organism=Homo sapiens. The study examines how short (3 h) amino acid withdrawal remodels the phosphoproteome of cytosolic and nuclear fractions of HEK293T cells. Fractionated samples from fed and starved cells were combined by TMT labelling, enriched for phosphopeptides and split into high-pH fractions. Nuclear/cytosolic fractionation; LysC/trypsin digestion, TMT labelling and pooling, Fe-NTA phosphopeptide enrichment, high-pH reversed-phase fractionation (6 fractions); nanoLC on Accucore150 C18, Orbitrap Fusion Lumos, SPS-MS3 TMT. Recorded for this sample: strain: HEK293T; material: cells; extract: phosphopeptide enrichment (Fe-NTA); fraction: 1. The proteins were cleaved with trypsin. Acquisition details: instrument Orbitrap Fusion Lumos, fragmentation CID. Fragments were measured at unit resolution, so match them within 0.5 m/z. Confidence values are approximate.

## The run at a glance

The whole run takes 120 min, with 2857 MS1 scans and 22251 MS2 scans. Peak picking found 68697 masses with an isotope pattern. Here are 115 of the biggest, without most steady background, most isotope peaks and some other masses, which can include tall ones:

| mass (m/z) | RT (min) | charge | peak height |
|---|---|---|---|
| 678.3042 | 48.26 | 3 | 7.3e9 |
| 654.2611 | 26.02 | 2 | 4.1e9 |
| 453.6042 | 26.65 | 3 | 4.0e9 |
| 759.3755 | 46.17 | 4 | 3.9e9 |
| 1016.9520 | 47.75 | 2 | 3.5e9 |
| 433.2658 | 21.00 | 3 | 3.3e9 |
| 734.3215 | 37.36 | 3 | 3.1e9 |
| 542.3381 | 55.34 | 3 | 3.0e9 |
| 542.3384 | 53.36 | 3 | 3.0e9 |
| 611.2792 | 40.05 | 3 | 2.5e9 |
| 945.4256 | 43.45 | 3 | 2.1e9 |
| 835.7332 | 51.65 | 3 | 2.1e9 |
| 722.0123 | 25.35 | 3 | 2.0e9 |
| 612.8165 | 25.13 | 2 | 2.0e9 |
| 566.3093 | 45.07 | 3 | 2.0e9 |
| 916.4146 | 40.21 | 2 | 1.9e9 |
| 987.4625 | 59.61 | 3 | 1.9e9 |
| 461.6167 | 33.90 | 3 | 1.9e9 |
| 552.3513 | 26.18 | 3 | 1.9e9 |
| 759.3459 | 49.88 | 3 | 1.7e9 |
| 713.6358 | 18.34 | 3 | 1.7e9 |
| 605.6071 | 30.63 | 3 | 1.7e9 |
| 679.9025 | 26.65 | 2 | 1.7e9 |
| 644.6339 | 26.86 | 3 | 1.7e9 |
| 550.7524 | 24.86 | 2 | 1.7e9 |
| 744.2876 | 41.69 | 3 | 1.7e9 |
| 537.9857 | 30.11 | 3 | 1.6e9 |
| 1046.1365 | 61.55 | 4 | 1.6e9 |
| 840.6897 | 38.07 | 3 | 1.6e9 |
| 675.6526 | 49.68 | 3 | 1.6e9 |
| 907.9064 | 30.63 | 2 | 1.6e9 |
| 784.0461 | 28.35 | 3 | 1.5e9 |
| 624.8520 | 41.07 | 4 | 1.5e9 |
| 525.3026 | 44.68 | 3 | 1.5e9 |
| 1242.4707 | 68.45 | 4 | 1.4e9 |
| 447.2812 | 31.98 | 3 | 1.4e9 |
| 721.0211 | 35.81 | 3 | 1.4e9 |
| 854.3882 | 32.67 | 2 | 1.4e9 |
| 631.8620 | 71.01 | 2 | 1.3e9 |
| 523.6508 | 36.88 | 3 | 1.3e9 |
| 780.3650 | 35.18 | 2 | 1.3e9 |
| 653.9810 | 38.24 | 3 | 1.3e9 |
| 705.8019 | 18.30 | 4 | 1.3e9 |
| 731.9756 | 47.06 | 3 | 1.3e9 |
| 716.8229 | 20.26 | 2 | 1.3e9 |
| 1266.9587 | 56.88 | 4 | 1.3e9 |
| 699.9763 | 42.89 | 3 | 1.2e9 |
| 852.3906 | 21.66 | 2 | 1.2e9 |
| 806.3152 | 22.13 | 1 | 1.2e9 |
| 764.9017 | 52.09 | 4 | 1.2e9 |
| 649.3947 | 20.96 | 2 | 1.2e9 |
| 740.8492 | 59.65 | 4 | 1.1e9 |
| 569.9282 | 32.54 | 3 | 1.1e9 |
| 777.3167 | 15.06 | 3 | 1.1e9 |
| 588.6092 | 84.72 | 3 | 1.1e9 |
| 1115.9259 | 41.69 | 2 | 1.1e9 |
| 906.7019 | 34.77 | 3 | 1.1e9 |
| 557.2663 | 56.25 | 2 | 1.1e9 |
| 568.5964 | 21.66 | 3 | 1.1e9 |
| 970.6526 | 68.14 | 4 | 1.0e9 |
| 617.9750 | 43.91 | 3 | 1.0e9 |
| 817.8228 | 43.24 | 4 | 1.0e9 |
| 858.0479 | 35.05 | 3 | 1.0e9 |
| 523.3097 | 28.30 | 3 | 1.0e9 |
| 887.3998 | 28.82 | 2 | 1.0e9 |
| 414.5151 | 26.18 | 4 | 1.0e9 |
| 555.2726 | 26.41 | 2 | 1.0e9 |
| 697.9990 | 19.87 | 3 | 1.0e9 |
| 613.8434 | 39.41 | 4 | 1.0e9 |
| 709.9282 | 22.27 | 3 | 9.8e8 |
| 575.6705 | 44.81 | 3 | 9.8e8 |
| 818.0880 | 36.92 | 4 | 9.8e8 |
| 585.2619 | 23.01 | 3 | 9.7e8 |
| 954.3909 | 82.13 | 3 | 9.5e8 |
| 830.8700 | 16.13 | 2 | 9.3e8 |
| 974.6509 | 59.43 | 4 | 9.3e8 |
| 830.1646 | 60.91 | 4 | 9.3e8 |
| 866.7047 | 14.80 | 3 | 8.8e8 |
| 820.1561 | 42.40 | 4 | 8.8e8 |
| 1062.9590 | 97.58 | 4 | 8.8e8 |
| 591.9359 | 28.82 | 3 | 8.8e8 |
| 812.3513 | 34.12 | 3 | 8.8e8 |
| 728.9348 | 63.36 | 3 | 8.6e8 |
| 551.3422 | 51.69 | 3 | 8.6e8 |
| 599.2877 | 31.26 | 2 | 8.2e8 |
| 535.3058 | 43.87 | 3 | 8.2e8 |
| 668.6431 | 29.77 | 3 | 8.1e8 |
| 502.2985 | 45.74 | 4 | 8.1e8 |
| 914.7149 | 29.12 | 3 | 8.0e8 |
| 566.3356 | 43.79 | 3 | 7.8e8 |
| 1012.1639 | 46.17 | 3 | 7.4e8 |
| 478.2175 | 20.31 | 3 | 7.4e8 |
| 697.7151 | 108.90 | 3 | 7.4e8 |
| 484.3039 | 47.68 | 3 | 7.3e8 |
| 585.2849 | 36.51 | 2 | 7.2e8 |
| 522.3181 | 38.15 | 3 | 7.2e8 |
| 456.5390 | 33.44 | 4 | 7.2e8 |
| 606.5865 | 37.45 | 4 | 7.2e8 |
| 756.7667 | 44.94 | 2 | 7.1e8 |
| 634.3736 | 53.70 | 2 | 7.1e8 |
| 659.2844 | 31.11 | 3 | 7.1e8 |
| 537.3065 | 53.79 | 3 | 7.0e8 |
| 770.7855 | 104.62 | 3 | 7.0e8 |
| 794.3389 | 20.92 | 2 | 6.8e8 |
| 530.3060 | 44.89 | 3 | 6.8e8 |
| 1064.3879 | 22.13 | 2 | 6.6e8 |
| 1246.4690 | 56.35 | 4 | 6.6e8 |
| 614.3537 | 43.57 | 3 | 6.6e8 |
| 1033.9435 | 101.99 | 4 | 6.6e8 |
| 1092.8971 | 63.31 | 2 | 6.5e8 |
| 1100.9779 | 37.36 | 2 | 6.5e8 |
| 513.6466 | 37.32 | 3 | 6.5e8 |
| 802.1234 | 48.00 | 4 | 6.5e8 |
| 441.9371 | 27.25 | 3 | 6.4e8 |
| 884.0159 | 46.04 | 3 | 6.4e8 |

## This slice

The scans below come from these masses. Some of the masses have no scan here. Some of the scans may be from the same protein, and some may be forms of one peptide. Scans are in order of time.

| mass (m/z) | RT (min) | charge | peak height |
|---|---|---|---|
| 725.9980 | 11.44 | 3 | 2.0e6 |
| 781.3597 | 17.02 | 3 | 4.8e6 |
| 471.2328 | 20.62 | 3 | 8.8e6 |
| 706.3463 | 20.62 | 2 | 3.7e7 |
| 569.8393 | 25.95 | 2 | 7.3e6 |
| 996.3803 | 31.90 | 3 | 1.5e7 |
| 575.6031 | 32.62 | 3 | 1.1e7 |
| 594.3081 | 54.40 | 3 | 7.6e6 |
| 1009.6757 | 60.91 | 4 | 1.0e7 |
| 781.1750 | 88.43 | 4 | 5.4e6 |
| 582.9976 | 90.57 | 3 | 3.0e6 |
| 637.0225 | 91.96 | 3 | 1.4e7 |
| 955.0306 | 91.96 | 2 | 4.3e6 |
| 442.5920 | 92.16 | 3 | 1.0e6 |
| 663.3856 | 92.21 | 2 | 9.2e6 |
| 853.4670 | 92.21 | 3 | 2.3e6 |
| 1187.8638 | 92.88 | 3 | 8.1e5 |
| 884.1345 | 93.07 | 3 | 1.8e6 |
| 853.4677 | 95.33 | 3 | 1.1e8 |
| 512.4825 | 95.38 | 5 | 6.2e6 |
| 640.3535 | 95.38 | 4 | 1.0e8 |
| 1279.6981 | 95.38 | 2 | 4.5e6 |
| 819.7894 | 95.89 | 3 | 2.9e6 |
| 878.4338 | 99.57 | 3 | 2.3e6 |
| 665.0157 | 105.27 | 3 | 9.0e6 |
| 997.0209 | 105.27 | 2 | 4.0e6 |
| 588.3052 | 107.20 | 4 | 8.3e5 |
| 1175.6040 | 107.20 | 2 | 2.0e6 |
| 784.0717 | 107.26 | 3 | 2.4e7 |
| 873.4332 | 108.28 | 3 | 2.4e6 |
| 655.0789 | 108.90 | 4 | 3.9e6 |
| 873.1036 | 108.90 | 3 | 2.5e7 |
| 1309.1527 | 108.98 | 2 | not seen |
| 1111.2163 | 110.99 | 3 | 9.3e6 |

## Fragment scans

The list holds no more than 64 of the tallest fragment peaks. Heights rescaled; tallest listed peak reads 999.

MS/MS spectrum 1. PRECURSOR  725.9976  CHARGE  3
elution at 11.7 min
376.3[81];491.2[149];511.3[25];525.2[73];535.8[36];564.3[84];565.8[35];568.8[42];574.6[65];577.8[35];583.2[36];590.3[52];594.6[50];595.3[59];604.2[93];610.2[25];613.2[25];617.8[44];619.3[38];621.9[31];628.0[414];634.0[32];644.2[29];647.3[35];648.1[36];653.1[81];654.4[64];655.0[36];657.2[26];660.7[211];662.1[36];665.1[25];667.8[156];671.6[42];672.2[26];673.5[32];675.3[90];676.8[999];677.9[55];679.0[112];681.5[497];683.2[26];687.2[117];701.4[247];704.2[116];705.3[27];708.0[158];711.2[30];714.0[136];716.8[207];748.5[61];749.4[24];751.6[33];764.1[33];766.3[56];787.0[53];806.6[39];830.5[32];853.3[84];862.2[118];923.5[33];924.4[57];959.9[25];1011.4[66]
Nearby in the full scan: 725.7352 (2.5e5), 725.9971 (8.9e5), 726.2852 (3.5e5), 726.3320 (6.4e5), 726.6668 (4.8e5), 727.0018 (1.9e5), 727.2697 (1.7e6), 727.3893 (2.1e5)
Interpreted peaks:
376.3	y1
564.3	y3
577.8	b10-H3PO4++
583.2	b9++
613.2	b11-H3PO4++
653.1	b11-H2O++
704.2	b6-H3PO4
705.3	b6-H3PO4 M+1
766.3	y5
853.3	y6
924.4	y7
1011.4	y8
Possible peptides:
#1 [TMT6plex]-GSSSSS[Phospho]PEHSASSDSTK[TMT6plex] | very low
#2 [TMT6plex]-GS[Phospho]SSSSPEHSASSDSTK[TMT6plex] | very low
#3 [TMT6plex]-GSS[Phospho]SSSPEHSASSDSTK[TMT6plex] | very low
#4 [TMT6plex]-GSSS[Phospho]SSPEHSASSDSTK[TMT6plex] | very low

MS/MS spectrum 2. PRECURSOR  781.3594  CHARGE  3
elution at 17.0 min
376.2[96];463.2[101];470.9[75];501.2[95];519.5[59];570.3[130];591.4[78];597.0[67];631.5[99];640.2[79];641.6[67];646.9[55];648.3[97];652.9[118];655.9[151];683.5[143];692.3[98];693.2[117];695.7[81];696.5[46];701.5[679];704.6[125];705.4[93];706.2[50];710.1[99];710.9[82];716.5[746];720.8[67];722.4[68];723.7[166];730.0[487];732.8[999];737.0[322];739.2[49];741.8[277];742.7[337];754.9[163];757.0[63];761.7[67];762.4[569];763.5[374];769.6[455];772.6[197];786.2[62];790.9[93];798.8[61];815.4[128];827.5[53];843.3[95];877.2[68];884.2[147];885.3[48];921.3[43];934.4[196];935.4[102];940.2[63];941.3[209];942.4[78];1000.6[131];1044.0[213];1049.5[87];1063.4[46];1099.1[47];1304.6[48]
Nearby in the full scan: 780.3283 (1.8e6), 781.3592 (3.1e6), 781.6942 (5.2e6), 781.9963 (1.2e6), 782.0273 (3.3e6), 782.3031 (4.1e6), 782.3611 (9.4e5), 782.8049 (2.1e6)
Interpreted peaks:
376.2	y1
463.2	y2
501.2	b2
570.3	b3-H3PO4
648.3	y4
652.9	y12++
655.9	b11-H3PO4++
692.3	y13-H2O++
695.7	b11-H2O++
701.5	y13++
704.6	b11++
705.4	y5
706.2	y5 M+1
720.8	y14-H2O++
730.0	y14++
741.8	b13-H3PO4++
762.4	y6
786.2	b5-H3PO4
790.9	b13++
798.8	b15-H3PO4++
827.5	b16-H3PO4++
843.3	b6-H3PO4
877.2	y7
884.2	b5
885.3	b5 M+1
921.3	y17++
934.4	y8
935.4	y8 M+1
941.3	b6
942.4	b6 M+1
1063.4	y9
1304.6	y12
Possible peptides:
#1 [TMT6plex]-RDS[Phospho]SEGPPGSEGDGGGQSK[TMT6plex] | medium
#2 [TMT6plex]-RDSS[Phospho]EGPPGSEGDGGGQSK[TMT6plex] | very low

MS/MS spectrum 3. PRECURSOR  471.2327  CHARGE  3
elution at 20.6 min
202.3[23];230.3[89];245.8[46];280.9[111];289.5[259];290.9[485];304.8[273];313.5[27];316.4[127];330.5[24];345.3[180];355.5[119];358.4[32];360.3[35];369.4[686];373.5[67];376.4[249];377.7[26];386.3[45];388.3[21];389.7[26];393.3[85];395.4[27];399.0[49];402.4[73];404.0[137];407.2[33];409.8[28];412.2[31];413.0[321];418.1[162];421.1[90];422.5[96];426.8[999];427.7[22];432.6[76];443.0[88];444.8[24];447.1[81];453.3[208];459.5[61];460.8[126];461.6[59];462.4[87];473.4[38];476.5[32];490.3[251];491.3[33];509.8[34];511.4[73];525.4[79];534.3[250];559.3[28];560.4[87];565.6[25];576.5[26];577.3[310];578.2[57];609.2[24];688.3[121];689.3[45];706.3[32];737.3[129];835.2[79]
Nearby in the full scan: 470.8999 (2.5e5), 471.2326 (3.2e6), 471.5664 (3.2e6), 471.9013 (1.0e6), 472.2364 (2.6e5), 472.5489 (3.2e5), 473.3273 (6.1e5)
Interpreted peaks:
289.5	y3++
304.8	b4-H3PO4++
345.3	b1
369.4	b5-H3PO4++
376.4	y1
393.3	y5-H2O++
402.4	y5++
413.0	b6-H3PO4++
418.1	b5++
473.4	y2-NH3
490.3	y2
491.3	y2 M+1
511.4	b3-H3PO4
534.3	y7++
559.3	y3-H2O
560.4	y3-NH3
577.3	y3
578.2	y3 M+1
609.2	b3
688.3	b4-H2O or y4-H2O
Possible peptides:
#1 [TMT6plex]-DPS[Phospho]PESNK[TMT6plex] | high

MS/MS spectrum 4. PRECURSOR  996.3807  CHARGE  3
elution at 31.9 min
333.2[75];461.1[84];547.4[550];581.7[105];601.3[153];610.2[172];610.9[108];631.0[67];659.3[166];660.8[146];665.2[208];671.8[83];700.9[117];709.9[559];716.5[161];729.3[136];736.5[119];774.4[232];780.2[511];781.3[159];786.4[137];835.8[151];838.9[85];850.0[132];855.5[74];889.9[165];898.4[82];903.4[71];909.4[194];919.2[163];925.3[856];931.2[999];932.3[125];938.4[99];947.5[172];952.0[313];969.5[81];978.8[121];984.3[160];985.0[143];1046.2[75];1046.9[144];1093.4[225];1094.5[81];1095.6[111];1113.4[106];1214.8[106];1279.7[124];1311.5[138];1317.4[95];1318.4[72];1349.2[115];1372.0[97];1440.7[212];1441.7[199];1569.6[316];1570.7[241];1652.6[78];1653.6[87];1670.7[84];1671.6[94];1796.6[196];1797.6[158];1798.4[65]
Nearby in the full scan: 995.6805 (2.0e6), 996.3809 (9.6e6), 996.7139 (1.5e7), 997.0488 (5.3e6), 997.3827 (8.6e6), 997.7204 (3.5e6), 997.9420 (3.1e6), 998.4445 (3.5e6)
Interpreted peaks:
333.2	y3
461.1	y4
547.4	y10++
581.7	y11-H3PO4++
610.2	y12-H3PO4++
631.0	y11++
659.3	y12++
660.8	y13-H3PO4++
665.2	y6
700.9	y13-H2O++
709.9	y13++
729.3	b4
736.5	b12-H3PO4++
774.4	y14++
780.2	y7
781.3	y7 M+1
786.4	b5
835.8	b13++
838.9	y15++
855.5	b14-H2O++
903.4	y16++
909.4	y8
947.5	b16-H3PO4++
952.0	y17-H2O++
969.5	b8-H3PO4
1093.4	y10
1094.5	y10 M+1
1095.6	b18-H2O++
1113.4	b19-H3PO4++
1311.5	b10
1317.4	y12
1318.4	y12 M+1
1372.0	b23++
1440.7	b11
1441.7	b11 M+1
1569.6	b12
1570.7	b12 M+1
1652.6	b13-H2O
1670.7	b13
1671.6	b13 M+1
1796.6	b15-H3PO4
1797.6	b15-H3PO4 M+1
Possible peptides:
#1 [TMT6plex]-LQEEGGGS[Phospho]DEEETGS[Phospho]PSEDGM[Oxidation]QSAR | high

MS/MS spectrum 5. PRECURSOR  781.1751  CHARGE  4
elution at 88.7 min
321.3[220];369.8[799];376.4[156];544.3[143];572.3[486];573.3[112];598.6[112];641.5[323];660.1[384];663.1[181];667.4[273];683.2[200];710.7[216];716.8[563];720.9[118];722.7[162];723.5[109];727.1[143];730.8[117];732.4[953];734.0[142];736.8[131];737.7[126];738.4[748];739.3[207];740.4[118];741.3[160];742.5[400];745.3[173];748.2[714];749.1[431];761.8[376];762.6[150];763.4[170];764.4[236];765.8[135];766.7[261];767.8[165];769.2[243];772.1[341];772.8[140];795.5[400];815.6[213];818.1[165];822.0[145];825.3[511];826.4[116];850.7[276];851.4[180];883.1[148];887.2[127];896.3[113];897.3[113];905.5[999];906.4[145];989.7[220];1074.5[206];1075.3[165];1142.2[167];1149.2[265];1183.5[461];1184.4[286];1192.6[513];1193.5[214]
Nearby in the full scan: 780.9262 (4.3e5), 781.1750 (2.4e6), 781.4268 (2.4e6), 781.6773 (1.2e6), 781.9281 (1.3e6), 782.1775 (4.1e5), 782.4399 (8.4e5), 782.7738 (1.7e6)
Interpreted peaks:
321.3	y4++
369.8	y5++
376.4	y1
544.3	y3
641.5	y4
738.4	y5
739.3	y5 M+1
772.1	y13++
825.3	y6
826.4	y6 M+1
905.5	b12++
989.7	b14++
1149.2	b17++
1192.6	b18++
Possible peptides:
#1 [TMT6plex]-LK[TMT6plex]S[Phospho]PVLSNTTTEPASTMSPPPAK[TMT6plex] | low
#2 [TMT6plex]-LK[TMT6plex]SPVLS[Phospho]NTTTEPASTMSPPPAK[TMT6plex] | very low
#3 [TMT6plex]-LK[TMT6plex]SPVLSNT[Phospho]TTEPASTMSPPPAK[TMT6plex] | very low
#4 [TMT6plex]-LK[TMT6plex]SPVLSNTT[Phospho]TEPASTMSPPPAK[TMT6plex] | very low

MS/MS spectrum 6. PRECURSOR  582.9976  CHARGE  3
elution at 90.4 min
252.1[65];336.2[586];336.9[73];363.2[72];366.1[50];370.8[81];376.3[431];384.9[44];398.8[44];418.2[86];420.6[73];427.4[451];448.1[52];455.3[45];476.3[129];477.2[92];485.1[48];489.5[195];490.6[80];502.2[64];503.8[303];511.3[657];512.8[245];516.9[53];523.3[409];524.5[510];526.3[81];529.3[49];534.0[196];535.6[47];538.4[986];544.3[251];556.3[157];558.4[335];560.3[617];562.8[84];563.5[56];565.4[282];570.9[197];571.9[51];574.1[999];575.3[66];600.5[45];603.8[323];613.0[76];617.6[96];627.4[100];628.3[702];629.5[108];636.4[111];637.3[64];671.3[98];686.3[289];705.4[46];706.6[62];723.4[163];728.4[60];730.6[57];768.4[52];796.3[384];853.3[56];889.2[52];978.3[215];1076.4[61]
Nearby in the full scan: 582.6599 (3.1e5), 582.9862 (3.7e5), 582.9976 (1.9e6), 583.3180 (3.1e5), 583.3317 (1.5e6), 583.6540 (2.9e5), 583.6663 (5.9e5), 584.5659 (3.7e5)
Interpreted peaks:
336.2	y4++
370.8	y5-H3PO4++
376.3	y1
398.8	b6++
418.2	b2
427.4	y6-H3PO4++
455.3	b7++
476.3	y6++
489.5	b8-H3PO4++
511.3	y8-H3PO4++ or y7++
538.4	b9-H3PO4++
556.3	y3-H2O
560.3	y8++
574.1	y3
575.3	y3 M+1
628.3	b4
629.5	b4 M+1
671.3	y4
686.3	b11++
796.3	b6
978.3	b8-H3PO4
1076.4	b8
Possible peptides:
#1 [TMT6plex]-STPIPALS[Phospho]PPTK[TMT6plex] | high

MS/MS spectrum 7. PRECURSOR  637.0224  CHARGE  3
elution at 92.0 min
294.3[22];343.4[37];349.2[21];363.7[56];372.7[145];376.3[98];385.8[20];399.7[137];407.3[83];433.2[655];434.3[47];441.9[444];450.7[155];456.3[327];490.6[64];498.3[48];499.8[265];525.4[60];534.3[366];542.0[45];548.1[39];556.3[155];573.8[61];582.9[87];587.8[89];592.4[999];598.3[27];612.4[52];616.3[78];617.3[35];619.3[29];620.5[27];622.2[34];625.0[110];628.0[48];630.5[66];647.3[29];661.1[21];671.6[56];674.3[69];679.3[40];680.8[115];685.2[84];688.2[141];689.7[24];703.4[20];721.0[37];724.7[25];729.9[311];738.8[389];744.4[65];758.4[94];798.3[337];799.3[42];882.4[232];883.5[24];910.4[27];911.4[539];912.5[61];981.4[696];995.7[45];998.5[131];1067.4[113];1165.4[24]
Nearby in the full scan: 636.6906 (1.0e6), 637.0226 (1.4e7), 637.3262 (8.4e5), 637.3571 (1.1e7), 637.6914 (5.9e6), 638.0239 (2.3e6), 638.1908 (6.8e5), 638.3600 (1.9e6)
Interpreted peaks:
372.7	y5++
376.3	y1
399.7	b6++
433.2	y2
434.3	y2 M+1
450.7	y7-H3PO4++
456.3	b7++
499.8	y7++
534.3	y3
556.3	y8++
582.9	b10-H3PO4++
592.4	y10-H3PO4++
647.3	y4
685.2	b5
688.2	b11++
729.9	b12-H2O++
738.8	b12++
744.4	y5
758.4	b13-H2O++
798.3	b6
799.3	b6 M+1
911.4	b7
912.5	b7 M+1
998.5	y7
1067.4	b9-H3PO4
1165.4	b9
Possible peptides:
#1 [TMT6plex]-NIGNGIIS[Phospho]SPLTGK[TMT6plex] | medium
#2 [TMT6plex]-NIGNGIISS[Phospho]PLTGK[TMT6plex] | very low

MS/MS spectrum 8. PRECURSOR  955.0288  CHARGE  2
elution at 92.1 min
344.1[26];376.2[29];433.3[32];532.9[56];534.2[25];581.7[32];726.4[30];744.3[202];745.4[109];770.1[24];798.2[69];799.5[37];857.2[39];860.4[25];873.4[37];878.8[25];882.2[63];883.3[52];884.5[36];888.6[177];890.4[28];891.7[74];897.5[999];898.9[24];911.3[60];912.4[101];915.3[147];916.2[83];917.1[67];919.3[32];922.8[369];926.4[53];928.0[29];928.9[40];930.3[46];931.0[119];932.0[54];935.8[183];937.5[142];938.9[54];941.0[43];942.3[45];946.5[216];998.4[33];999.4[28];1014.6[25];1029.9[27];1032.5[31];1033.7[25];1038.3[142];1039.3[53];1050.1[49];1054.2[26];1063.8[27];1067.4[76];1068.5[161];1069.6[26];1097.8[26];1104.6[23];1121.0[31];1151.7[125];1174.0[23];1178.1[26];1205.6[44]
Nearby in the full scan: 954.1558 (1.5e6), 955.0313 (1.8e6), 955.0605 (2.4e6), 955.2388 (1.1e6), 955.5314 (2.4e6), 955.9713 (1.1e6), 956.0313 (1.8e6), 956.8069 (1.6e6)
Interpreted peaks:
344.1	b1
376.2	y1
433.3	y2
534.2	y3
726.4	y5-H2O
744.3	y5
745.4	y5 M+1
798.2	b6
1067.4	b9-H3PO4
Possible peptides:
#1 [TMT6plex]-NIGNGIISS[Phospho]PLTGK[TMT6plex] | low
#2 [TMT6plex]-NIGNGIIS[Phospho]SPLTGK[TMT6plex] | very low

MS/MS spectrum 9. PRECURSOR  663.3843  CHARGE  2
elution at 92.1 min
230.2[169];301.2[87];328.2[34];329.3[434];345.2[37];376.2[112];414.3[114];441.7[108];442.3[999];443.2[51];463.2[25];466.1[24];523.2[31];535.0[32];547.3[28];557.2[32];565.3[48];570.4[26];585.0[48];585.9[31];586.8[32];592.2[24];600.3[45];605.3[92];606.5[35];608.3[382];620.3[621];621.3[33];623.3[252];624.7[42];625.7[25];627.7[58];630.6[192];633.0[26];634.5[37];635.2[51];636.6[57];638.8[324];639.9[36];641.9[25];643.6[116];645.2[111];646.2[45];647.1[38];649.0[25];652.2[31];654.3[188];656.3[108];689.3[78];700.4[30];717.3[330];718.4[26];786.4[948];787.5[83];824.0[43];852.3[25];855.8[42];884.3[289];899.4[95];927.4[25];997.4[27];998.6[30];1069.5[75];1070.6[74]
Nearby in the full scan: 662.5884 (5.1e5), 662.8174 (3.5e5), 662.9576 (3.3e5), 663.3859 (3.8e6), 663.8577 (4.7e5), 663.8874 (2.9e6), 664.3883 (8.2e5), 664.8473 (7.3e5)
Interpreted peaks:
301.2	a1
329.3	b1
376.2	y1
414.3	a2
442.3	b2
443.2	b2 M+1
523.2	y2
608.3	b4-H3PO4
620.3	y3
621.3	y3 M+1
654.3	parent-H2O++
786.4	y5-H3PO4
884.3	y5
899.4	y6-H3PO4
997.4	y6
Possible peptides:
#1 [TMT6plex]-VIPS[Phospho]PFK[TMT6plex] | high

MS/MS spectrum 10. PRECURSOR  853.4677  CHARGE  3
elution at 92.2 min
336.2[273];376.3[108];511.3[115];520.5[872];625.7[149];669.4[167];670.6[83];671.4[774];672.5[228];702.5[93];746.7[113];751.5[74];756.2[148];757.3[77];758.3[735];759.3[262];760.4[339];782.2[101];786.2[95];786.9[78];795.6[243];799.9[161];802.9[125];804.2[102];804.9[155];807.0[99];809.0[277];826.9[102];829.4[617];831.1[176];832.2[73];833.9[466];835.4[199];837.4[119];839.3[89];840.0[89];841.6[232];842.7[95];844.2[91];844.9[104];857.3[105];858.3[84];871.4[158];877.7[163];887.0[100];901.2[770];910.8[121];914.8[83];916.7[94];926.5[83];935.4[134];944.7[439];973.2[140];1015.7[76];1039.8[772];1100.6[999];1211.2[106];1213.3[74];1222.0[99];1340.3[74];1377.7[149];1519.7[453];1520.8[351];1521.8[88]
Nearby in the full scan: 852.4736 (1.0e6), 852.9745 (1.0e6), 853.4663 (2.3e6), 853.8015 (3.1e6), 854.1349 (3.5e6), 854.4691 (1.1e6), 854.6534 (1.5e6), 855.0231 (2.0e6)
Compared with scan 6, this peptide measures about 811.41 Da heavier. The peaks in common include scan 6's y1, y4 and y4++.
Interpreted peaks:
336.2	y4++
376.3	y1
520.5	y8++
625.7	y10++
669.4	b5
671.4	y4
672.5	y4 M+1
751.5	b13-H2O++
756.2	b6
757.3	b6 M+1
758.3	y5
760.4	b13++
795.6	b15-H3PO4++
799.9	b14-H2O++
802.9	y13++
809.0	b14++
835.4	b15-H2O++
844.9	b15++
857.3	b7
871.4	y6
901.2	b16++
926.5	a8
944.7	b17++
1039.8	y8
1519.7	b13
1520.8	b13 M+1
Possible peptides:
#1 [TMT6plex]-TAPVASTPSST[Phospho]PIPALSPPTK[TMT6plex] | medium
#2 [TMT6plex]-TAPVASTPSS[Phospho]TPIPALSPPTK[TMT6plex] | very low
#3 [TMT6plex]-TAPVASTPS[Phospho]STPIPALSPPTK[TMT6plex] | very low

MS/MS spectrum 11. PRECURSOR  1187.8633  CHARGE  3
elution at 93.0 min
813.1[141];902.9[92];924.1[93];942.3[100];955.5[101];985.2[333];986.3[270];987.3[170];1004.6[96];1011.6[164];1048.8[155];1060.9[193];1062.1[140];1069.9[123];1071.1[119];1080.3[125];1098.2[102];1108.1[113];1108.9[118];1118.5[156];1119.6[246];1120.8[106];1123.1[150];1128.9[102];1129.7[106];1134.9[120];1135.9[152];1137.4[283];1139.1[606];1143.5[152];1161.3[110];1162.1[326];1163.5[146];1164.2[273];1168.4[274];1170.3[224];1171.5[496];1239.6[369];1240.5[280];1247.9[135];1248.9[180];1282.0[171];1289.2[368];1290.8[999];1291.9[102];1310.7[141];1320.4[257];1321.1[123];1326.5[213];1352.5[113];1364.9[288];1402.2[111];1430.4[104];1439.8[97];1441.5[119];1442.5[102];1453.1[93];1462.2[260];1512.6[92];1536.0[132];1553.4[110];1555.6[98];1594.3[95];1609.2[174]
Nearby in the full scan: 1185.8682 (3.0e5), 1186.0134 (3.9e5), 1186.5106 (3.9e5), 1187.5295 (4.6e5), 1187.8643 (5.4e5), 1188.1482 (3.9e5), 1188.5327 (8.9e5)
Interpreted peaks:
985.2	b7
1011.6	y6 or y15-H3PO4++
1069.9	b17-H3PO4++
1290.8	b21-H3PO4++
1326.5	b10
1439.8	y10
1441.5	b11
1442.5	b11 M+1
1553.4	y24++
Possible peptides:
#1 [TMT6plex]-EPLEDGDPEDDRT[Phospho]LDDDELAEYDLDK[TMT6plex] at M+1 | high

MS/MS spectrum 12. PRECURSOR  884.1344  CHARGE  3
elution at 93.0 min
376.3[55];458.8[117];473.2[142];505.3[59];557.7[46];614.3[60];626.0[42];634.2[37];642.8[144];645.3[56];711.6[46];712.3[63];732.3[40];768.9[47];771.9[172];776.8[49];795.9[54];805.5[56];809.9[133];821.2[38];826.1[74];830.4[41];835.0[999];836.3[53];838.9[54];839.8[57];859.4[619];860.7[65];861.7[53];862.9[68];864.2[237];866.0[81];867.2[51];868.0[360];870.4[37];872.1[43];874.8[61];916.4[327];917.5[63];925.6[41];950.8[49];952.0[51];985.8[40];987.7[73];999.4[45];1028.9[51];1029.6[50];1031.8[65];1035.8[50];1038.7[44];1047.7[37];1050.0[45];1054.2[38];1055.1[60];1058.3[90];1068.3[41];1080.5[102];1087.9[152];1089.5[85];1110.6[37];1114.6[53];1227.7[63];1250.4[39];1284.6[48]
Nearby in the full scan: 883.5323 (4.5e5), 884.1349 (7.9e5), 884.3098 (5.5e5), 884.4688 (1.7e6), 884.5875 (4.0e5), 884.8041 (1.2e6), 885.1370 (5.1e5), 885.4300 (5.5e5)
Interpreted peaks:
376.3	y1
458.8	y7++
473.2	y2
642.8	b10++
645.3	y4
712.3	y12++
732.3	y5
768.9	y13++
809.9	b13-H2O++ or b13-NH3++
859.4	b14-H2O++ or b14-NH3++
868.0	b14++
916.4	y7
917.5	y7 M+1
999.4	b7
1080.5	b19-H2O++
1089.5	b19++ or b20-H3PO4++
1114.6	b8
1227.7	b9
1284.6	b10
Possible peptides:
#1 [TMT6plex]-THLAYALDLGSS[Phospho]PVPSSTAPK[TMT6plex] | fairly high
#2 [TMT6plex]-THLAYALDLGS[Phospho]SPVPSSTAPK[TMT6plex] | very low

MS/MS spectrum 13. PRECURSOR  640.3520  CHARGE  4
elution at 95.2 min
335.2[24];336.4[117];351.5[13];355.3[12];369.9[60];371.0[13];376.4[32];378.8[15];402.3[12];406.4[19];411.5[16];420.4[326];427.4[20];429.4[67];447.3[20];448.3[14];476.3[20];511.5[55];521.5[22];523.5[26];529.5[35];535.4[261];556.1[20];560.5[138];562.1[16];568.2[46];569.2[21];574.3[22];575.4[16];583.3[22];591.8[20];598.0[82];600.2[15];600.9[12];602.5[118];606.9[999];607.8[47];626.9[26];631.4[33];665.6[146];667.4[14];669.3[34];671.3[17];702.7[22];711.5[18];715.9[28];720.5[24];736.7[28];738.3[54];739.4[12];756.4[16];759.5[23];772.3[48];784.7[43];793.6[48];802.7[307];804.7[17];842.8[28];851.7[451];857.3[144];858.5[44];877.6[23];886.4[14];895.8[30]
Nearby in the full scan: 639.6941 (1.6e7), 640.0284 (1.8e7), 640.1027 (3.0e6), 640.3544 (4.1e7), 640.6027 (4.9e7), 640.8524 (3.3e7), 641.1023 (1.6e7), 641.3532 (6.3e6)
Compared with scan 6, this peptide measures about 811.41 Da heavier. Shared peaks include scan 6's y3, y4++ and y8++.
Interpreted peaks:
336.4	y4++
560.5	y8++
574.3	y3
598.0	b4
665.6	y10++
669.3	b5
715.9	y11++
738.3	b6-H2O
739.4	b6-H2O M+1
802.7	y13++ or y14-H3PO4++
851.7	y14++
857.3	b7
858.5	b7 M+1
Possible peptides:
#1 [TMT6plex]-TAPVASTPSSTPIPALS[Phospho]PPTK[TMT6plex] | high

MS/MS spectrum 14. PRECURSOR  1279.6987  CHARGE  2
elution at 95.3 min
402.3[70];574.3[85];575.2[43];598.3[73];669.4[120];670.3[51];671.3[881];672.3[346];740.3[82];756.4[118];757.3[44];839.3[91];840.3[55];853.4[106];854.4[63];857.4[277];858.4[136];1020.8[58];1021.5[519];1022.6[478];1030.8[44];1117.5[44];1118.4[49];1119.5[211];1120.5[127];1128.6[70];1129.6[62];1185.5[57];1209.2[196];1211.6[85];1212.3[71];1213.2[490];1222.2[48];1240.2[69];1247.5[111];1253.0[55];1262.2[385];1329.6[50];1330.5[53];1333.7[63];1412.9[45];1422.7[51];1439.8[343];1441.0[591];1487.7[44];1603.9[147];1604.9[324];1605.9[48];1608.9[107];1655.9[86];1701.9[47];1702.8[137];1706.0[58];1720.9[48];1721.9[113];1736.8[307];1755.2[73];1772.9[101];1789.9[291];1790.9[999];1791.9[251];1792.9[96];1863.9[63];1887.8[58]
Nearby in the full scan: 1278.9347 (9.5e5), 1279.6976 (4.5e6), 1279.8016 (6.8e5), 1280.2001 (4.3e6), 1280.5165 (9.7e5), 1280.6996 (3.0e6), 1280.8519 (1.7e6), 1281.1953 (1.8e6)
Same neutral mass as scan 13, at another charge and at about the same time. Recurring here: that scan's b4, b5, b7 and y3.
Interpreted peaks:
402.3	b2
574.3	y3
575.2	y3 M+1
598.3	b4
669.4	b5
670.3	b5 M+1
671.3	y4
672.3	y4 M+1
740.3	y5-H3PO4
756.4	b6
757.3	b6 M+1
839.3	b7-H2O
840.3	b7-H2O M+1
853.4	y6-H3PO4
854.4	y6-H3PO4 M+1
857.4	b7
858.4	b7 M+1
1021.5	y8-H3PO4
1119.5	y8
1120.5	y8 M+1
1128.6	b10
1129.6	b10 M+1
1211.6	b11-H2O
1329.6	y10
1330.5	y10 M+1
1412.9	y11-H2O
1439.8	b13
1603.9	y14-H3PO4
1604.9	y13
1605.9	y13 M+1
1701.9	y14
1702.8	b16-H2O
1720.9	b16
1789.9	b17-H3PO4
1887.8	b17
Possible peptides:
#1 [TMT6plex]-TAPVASTPSSTPIPALS[Phospho]PPTK[TMT6plex] | high

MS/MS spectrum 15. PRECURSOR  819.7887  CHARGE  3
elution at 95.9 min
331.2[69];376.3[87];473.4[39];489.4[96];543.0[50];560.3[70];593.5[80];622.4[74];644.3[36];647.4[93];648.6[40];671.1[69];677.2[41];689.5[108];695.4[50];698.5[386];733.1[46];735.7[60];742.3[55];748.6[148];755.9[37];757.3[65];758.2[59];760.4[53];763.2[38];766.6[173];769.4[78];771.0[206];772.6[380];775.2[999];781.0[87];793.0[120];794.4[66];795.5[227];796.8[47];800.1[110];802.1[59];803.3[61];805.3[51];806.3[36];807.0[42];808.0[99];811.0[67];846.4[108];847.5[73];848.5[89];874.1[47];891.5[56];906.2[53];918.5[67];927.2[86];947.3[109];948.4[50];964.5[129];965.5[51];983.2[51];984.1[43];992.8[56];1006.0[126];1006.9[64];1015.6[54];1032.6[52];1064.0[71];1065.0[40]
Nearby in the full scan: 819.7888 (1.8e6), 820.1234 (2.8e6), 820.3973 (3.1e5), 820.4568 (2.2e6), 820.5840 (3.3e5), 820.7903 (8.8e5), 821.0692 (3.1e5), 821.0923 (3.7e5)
Interpreted peaks:
331.2	b1
376.3	y1
489.4	y2
560.3	y3
593.5	y9++
647.4	y4
648.6	y4 M+1
689.5	y11-H2O++
695.4	b5
698.5	y11++
755.9	b12++
775.2	y5
793.0	b14-H3PO4++
794.4	b6
846.4	y6
847.5	y6 M+1
947.3	y7
948.4	y7 M+1
964.5	b8-H3PO4
965.5	b8-H3PO4 M+1
1064.0	y18++
Possible peptides:
#1 [TMT6plex]-TPPVAVTS[Phospho]PITHTAQSALK[TMT6plex] | fairly high
#2 [TMT6plex]-TPPVAVT[Phospho]SPITHTAQSALK[TMT6plex] | very low

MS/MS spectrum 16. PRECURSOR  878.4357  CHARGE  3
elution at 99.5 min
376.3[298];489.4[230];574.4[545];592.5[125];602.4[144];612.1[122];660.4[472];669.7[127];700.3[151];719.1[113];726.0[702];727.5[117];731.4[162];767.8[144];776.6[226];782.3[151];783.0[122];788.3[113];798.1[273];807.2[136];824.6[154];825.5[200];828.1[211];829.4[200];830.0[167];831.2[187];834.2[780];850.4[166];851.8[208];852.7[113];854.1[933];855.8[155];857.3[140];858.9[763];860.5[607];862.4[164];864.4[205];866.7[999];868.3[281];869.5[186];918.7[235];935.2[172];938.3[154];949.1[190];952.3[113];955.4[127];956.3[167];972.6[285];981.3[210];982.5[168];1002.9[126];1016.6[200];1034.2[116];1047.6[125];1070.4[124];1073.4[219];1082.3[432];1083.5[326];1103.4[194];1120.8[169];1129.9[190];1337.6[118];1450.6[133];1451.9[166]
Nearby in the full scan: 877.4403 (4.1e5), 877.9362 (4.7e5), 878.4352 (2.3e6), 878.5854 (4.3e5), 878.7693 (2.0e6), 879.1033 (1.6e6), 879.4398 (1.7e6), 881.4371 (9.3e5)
Interpreted peaks:
376.3	y1
574.4	y3
592.5	y9++
660.4	b10-H2O++
669.7	b10++
700.3	y5-H3PO4
726.0	b11++
776.6	y13++
782.3	b12++
788.3	b5
850.4	y14++
858.9	b14-H2O++
868.3	b14++
918.7	b15++
956.3	y7
972.6	y8-H3PO4
981.3	b17-H3PO4++
1070.4	y8
1082.3	b7
1083.5	b7 M+1
1129.9	b19++
1337.6	b10
1450.6	b11
Possible peptides:
#1 [TMT6plex]-DSLNEM[Oxidation]FPSAILNGTGS[Phospho]PTK[TMT6plex] | high

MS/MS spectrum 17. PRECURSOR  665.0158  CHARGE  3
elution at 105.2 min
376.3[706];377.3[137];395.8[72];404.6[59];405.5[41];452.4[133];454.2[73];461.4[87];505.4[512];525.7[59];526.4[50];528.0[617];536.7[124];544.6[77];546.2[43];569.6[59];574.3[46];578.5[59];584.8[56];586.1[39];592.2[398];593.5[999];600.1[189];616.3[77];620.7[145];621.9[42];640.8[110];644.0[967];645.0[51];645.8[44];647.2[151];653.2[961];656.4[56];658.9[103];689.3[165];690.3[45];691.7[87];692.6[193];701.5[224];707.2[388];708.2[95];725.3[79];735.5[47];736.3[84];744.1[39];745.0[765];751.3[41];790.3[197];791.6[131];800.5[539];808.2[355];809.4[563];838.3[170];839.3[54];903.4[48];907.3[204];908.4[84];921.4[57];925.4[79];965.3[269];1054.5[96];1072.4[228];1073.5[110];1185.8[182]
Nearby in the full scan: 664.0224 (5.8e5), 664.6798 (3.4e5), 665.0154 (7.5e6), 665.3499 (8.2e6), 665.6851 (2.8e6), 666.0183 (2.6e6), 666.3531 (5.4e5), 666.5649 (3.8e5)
Interpreted peaks:
376.3	y1
377.3	y1 M+1
404.6	y5++
454.2	b6-H2O++
461.4	y6++
505.4	y2
528.0	b7-H2O++
536.7	b7++
574.3	y3-H2O
578.5	y8++
592.2	y3
593.5	b8++
644.0	b9++
658.9	parent-H2O+++
689.3	y4-H2O
691.7	y10++
701.5	b10++
707.2	y4
725.3	b4
745.0	b11++
800.5	b12-H2O++
808.2	y5
809.4	b12++
838.3	b5
839.3	b5 M+1
907.3	b6-H2O
908.4	b6-H2O M+1
921.4	y6
925.4	b6
1072.4	b7
1073.5	b7 M+1
Possible peptides:
#1 [TMT6plex]-S[Phospho]LTNLSFLTDSEK[TMT6plex] | medium
#2 [TMT6plex]-SLT[Phospho]NLSFLTDSEK[TMT6plex] | very low

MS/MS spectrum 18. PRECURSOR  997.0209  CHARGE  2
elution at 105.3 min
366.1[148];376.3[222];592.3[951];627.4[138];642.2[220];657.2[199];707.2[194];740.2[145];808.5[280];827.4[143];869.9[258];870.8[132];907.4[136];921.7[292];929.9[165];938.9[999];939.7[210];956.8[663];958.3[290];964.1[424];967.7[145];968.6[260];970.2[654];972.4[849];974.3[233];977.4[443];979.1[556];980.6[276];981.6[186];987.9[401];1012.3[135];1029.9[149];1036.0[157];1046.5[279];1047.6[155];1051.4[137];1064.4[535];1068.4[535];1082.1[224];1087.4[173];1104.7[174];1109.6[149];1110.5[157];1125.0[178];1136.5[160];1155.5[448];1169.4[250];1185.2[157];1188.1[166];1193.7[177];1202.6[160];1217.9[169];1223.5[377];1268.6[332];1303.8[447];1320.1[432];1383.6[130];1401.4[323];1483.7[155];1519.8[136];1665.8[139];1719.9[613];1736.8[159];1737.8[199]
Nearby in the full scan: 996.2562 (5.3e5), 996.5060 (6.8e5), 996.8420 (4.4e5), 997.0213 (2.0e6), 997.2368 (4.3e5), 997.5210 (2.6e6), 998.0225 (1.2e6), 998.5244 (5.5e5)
Interpreted peaks:
376.3	y1
592.3	y3
627.4	b4-H3PO4
707.2	y4 or b4-H2O
740.2	b5-H3PO4
808.5	y5
827.4	b6-H3PO4
907.4	b6-H2O
921.7	y6
974.3	b7-H3PO4
987.9	parent-H2O++
1051.4	y7-NH3
1068.4	y7
1087.4	b8-H3PO4
1155.5	y8
1268.6	y9
1303.8	b10-H3PO4
1383.6	b10-H2O
1401.4	b10
1483.7	y11
1519.8	b12-H3PO4
Possible peptides:
#1 [TMT6plex]-S[Phospho]LTNLSFLTDSEK[TMT6plex] | fairly high
#2 [TMT6plex]-SLT[Phospho]NLSFLTDSEK[TMT6plex] | very low

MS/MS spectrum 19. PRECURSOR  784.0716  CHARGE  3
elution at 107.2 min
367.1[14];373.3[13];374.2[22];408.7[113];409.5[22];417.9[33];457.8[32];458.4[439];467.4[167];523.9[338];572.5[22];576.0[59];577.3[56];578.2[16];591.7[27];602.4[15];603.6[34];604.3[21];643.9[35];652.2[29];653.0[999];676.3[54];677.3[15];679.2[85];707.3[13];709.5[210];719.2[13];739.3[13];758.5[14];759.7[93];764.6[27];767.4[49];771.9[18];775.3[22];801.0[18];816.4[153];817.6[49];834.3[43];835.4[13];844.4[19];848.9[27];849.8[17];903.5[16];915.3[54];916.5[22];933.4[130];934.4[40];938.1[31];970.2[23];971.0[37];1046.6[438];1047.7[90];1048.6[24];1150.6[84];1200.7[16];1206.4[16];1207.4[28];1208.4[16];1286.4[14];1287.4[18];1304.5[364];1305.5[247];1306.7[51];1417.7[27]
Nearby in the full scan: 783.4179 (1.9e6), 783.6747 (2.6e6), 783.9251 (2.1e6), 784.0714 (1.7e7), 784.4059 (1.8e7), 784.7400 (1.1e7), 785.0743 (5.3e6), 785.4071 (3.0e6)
Interpreted peaks:
467.4	b7++
523.9	b8++
576.0	y10++
577.3	b3
578.2	b3 M+1
643.9	y12-H2O++
653.0	y12++
676.3	b4
677.3	b4 M+1
709.5	y13++
767.4	y6
816.4	b6-H2O
834.3	b6
835.4	b6 M+1
848.9	b15++
933.4	b7
934.4	b7 M+1
1046.6	b8
1047.7	b8 M+1
1150.6	y10
1200.7	b10
1207.4	y11
1208.4	y11 M+1
1304.5	y12
1305.5	y12 M+1
1417.7	y13
Possible peptides:
#1 [TMT6plex]-SFLVASVLPGPDGNINS[Phospho]PTR | fairly high

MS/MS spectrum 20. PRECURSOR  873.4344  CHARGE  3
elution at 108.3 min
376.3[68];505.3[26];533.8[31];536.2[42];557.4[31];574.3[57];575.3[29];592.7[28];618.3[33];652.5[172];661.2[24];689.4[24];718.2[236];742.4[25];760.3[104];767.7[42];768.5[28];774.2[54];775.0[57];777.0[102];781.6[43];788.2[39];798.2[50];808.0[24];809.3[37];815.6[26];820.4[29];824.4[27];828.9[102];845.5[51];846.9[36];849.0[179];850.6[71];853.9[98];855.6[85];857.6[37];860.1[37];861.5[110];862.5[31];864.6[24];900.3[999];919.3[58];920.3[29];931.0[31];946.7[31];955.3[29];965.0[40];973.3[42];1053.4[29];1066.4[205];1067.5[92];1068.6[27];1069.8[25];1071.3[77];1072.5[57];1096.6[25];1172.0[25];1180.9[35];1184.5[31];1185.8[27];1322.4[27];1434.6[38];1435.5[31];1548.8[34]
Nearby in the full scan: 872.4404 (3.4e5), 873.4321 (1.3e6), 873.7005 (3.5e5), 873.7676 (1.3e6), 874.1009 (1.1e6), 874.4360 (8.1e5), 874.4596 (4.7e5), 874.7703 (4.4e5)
Against scan 16, the neutral mass is about 15.00 Da lighter. The peaks in common include scan 16's b5, y1, y3, y13++ and y14++.
Interpreted peaks:
376.3	y1
574.3	y3
575.3	y3 M+1
652.5	b10-H2O++
718.2	y5
760.3	a5
777.0	y13++
788.2	b5
850.6	y14++
919.3	b6
920.3	b6 M+1
1053.4	y8-H2O
1066.4	b7
1067.5	b7 M+1
1184.5	y9
1434.6	b11
1435.5	b11 M+1
Possible peptides:
#1 [TMT6plex]-DSLNEMFPSAILN[Deamidated]GT[Phospho]GSPTK[TMT6plex] | medium
#2 [TMT6plex]-DSLNEMFPSAILNGTGS[Phospho]PTK[TMT6plex] at M+1 | very low

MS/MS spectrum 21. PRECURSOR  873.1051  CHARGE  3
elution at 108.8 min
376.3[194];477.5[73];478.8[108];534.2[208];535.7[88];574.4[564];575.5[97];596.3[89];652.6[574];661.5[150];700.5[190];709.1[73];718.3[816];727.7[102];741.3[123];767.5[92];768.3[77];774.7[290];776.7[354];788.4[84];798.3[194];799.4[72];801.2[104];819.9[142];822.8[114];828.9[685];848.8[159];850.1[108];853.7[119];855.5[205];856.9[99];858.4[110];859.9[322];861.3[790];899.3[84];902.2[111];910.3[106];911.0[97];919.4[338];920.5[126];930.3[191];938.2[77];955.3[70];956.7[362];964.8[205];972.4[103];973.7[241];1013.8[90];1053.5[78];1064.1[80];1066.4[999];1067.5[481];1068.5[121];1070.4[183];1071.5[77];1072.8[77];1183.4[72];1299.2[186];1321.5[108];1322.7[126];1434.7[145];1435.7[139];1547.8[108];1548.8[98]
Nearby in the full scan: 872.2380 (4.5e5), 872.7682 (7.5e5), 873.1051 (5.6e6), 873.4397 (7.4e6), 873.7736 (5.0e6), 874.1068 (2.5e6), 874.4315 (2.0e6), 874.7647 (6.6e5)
Against scan 16, the neutral mass is about 15.99 Da lighter. Shared peaks include scan 16's b5, y1, y3, y7, y8, y13++ and y14++. Moved by the same mass, divided by the ion's charge: scan 16's b7 to 1066.4, b10 to 1321.5, b10++ to 661.5, b11 to 1434.7, b11++ to 718.3.
Interpreted peaks:
376.3	y1
477.5	y2
478.8	y7++
535.7	y8++
574.4	y3
575.5	y3 M+1
652.6	b10-H2O++
661.5	b10++
700.5	y5-H3PO4
709.1	b11-H2O++
718.3	b11++
727.7	y12++ or y13-H3PO4++
741.3	y4
767.5	y13-H2O++
774.7	b12++
776.7	y13++
788.4	b5
798.3	y5
799.4	y5 M+1
850.1	y14++
858.4	y7-H3PO4
859.9	b14++
899.3	y6
910.3	b15++
919.4	b6
920.5	b6 M+1
956.7	y7
972.4	y8-H3PO4
973.7	b17-H3PO4++
1053.5	y8-NH3
1066.4	b7
1067.5	b7 M+1
1070.4	y8
1071.5	y8 M+1
1072.8	b19-H3PO4++
1183.4	y9
1321.5	b10
1434.7	b11
1435.7	b11 M+1
1547.8	b12
1548.8	b12 M+1
Possible peptides:
#1 [TMT6plex]-DSLNEMFPSAILNGTGS[Phospho]PTK[TMT6plex] | high

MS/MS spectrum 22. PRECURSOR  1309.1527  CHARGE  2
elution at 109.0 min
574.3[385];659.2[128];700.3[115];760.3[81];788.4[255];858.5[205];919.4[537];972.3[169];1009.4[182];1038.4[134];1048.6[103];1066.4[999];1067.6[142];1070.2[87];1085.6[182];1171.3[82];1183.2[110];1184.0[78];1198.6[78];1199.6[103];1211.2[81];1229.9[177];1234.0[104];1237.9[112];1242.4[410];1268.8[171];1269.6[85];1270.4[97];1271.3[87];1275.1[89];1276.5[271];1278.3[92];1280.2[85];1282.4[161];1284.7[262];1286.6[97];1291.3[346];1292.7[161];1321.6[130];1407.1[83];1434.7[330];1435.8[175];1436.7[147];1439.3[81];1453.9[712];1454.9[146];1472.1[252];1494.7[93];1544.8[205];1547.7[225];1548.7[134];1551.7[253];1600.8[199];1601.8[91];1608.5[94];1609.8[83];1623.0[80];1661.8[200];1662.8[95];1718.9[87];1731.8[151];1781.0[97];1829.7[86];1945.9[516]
The same neutral mass as scan 21, in a different charge state and at about the same time. Shared peaks include that scan's b5, b6, b7, b10, b11, b12 and y3.
Interpreted peaks:
574.3	y3
659.2	b4
700.3	y5-H3PO4
760.3	a5
788.4	b5
858.5	y7-H3PO4
919.4	b6
1038.4	a7
1066.4	b7
1067.6	b7 M+1
1085.6	y9-H3PO4
1198.6	y10-H3PO4
1321.6	b10
1434.7	b11
1435.8	b11 M+1
1453.9	y13-H3PO4
1454.9	y13-H3PO4 M+1
1547.7	b12
1548.7	b12 M+1
1551.7	y13
1600.8	y14-H3PO4
1601.8	y14-H3PO4 M+1
1661.8	b13
1662.8	b13 M+1
1718.9	b14
1731.8	y15-H3PO4
1829.7	y15
1945.9	b17-H3PO4
Possible peptides:
#1 [TMT6plex]-DSLNEMFPSAILNGTGS[Phospho]PTK[TMT6plex] | fairly high

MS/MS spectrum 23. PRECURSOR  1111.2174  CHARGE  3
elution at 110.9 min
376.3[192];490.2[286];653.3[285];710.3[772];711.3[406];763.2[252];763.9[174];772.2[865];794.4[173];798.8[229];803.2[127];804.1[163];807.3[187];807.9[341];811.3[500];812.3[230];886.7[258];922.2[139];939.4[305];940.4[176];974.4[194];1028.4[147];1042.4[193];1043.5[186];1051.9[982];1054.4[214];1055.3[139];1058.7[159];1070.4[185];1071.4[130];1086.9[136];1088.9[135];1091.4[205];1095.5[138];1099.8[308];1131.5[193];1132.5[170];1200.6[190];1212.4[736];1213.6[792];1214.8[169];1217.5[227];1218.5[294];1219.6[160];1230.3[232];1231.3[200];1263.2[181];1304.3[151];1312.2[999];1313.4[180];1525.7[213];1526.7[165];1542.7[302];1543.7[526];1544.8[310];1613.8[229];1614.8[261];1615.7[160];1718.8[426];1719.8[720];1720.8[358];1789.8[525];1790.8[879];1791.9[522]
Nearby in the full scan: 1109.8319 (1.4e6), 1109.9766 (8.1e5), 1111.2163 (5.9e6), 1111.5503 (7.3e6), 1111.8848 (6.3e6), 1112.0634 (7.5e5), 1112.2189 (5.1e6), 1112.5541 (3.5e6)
Interpreted peaks:
490.2	y2
653.3	y3
710.3	y4
711.3	y4 M+1
794.4	y5-NH3 or b12-H2O++
798.8	y12-NH3++ or y12-H2O++
803.2	b12++
807.3	y12++
811.3	y5
812.3	y5 M+1
939.4	y6
940.4	y6 M+1
1051.9	y16++
1054.4	b7-H2O
1055.3	b7-H2O M+1
1070.4	y7
1071.4	y7 M+1
1131.5	b18++
1200.6	y8-NH3
1212.4	b9-H2O
1217.5	y8
1230.3	y20++ or b9
1525.7	y11-NH3
1526.7	y11-NH3 M+1
1542.7	y11
1613.8	y12
1614.8	y12 M+1
1718.8	b13
1789.8	b14
Possible peptides:
#1 [TMT6plex]-QLAY[Phospho]STVGTPDYIAPEVFMQTGYNK[TMT6plex] | low
#2 [TMT6plex]-QLAYS[Phospho]TVGTPDYIAPEVFMQTGYNK[TMT6plex] | very low
#3 [TMT6plex]-QLAYST[Phospho]VGTPDYIAPEVFMQTGYNK[TMT6plex] | very low
#4 [TMT6plex]-QLAYSTVGT[Phospho]PDYIAPEVFMQTGYNK[TMT6plex] | very low

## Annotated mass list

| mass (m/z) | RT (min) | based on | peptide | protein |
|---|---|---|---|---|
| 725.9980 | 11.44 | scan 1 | [TMT6plex]-GSSSSS[Phospho]PEHSASSDSTK[TMT6plex] (only a guess) | USP36, if the peptide is right |
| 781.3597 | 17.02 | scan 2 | [TMT6plex]-RDS[Phospho]SEGPPGSEGDGGGQSK[TMT6plex] (site uncertain) | SNRK |
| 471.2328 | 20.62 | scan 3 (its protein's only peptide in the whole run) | [TMT6plex]-DPS[Phospho]PESNK[TMT6plex] | PHC3 (rests on one peptide) |
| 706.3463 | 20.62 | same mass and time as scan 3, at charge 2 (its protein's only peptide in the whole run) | [TMT6plex]-DPS[Phospho]PESNK[TMT6plex] | PHC3 (rests on one peptide) |
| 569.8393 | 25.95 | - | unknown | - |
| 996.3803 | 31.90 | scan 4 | [TMT6plex]-LQEEGGGS[Phospho]DEEETGS[Phospho]PSEDGM[Oxidation]QSAR | PWP1 |
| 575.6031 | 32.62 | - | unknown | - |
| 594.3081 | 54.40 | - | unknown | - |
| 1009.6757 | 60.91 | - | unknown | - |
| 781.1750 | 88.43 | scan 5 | [TMT6plex]-LK[TMT6plex]S[Phospho]PVLSNTTTEPASTMSPPPAK[TMT6plex] (site uncertain) | USP36 |
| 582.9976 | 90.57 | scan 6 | [TMT6plex]-STPIPALS[Phospho]PPTK[TMT6plex] | POGZ |
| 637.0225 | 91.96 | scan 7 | [TMT6plex]-NIGNGIIS[Phospho]SPLTGK[TMT6plex] (site uncertain) | USP36 |
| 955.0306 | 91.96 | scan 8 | [TMT6plex]-NIGNGIISS[Phospho]PLTGK[TMT6plex] (site uncertain) | USP36 |
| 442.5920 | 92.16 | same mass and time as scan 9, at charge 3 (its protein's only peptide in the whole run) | [TMT6plex]-VIPS[Phospho]PFK[TMT6plex] | SHMT2 (rests on one peptide) |
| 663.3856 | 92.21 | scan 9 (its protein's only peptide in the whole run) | [TMT6plex]-VIPS[Phospho]PFK[TMT6plex] | SHMT2 (rests on one peptide) |
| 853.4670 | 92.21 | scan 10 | [TMT6plex]-TAPVASTPSST[Phospho]PIPALSPPTK[TMT6plex] (site uncertain) | POGZ |
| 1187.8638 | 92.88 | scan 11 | [TMT6plex]-EPLEDGDPEDDRT[Phospho]LDDDELAEYDLDK[TMT6plex] at M+1 | PWP1 |
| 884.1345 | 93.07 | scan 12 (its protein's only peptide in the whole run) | [TMT6plex]-THLAYALDLGSS[Phospho]PVPSSTAPK[TMT6plex] (site uncertain) | RBSN (rests on one peptide) |
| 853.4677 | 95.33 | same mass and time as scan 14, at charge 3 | [TMT6plex]-TAPVASTPSSTPIPALS[Phospho]PPTK[TMT6plex] | POGZ |
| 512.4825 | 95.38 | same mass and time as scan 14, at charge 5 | [TMT6plex]-TAPVASTPSSTPIPALS[Phospho]PPTK[TMT6plex] | POGZ |
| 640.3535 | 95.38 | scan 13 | [TMT6plex]-TAPVASTPSSTPIPALS[Phospho]PPTK[TMT6plex] | POGZ |
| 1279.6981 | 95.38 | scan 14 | [TMT6plex]-TAPVASTPSSTPIPALS[Phospho]PPTK[TMT6plex] | POGZ |
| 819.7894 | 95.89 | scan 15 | [TMT6plex]-TPPVAVTS[Phospho]PITHTAQSALK[TMT6plex] (site uncertain) | NAV1 |
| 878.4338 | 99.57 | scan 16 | [TMT6plex]-DSLNEM[Oxidation]FPSAILNGTGS[Phospho]PTK[TMT6plex] | MAP7D3 |
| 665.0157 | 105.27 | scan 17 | [TMT6plex]-S[Phospho]LTNLSFLTDSEK[TMT6plex] (site uncertain) | NAV1 |
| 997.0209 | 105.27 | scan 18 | [TMT6plex]-S[Phospho]LTNLSFLTDSEK[TMT6plex] (site uncertain) | NAV1 |
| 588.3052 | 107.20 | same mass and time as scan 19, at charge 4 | [TMT6plex]-SFLVASVLPGPDGNINS[Phospho]PTR | POGZ |
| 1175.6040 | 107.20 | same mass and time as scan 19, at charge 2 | [TMT6plex]-SFLVASVLPGPDGNINS[Phospho]PTR | POGZ |
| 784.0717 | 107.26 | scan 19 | [TMT6plex]-SFLVASVLPGPDGNINS[Phospho]PTR | POGZ |
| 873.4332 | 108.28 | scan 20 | [TMT6plex]-DSLNEMFPSAILN[Deamidated]GT[Phospho]GSPTK[TMT6plex] (modification uncertain) | MAP7D3 |
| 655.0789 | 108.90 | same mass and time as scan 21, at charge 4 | [TMT6plex]-DSLNEMFPSAILNGTGS[Phospho]PTK[TMT6plex] | MAP7D3 |
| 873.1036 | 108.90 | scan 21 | [TMT6plex]-DSLNEMFPSAILNGTGS[Phospho]PTK[TMT6plex] | MAP7D3 |
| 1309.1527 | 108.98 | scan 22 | [TMT6plex]-DSLNEMFPSAILNGTGS[Phospho]PTK[TMT6plex] | MAP7D3 |
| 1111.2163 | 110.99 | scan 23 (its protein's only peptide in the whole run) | [TMT6plex]-QLAY[Phospho]STVGTPDYIAPEVFMQTGYNK[TMT6plex] (site uncertain) | STK38L (rests on one peptide) |

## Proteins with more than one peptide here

- Scans 4 and 11: 2 peptides of Periodic tryptophan protein 1 homolog (PWP1, Q13610). These scans cover residues 43-67 and 74-99 of its 501 residues.
- Scans 5, 7 and 8: 2 peptides of Ubiquitin carboxyl-terminal hydrolase 36 (USP36, Q9P275). These scans cover residues 456-469 and 665-687 of its 1123 residues. Scan 1 may belong here too.
- Scans 6, 10, 13, 14 and 19: 3 peptides of Pogo transposable element with ZNF domain (POGZ, Q7Z3K3). These scans cover residues 429-449 and 1322-1341 of its 1410 residues.
- Scans 15, 17 and 18: 2 peptides of Neuron navigator 1 (NAV1, Q8NEY1). These scans cover residues 90-102 and 534-552 of its 1877 residues.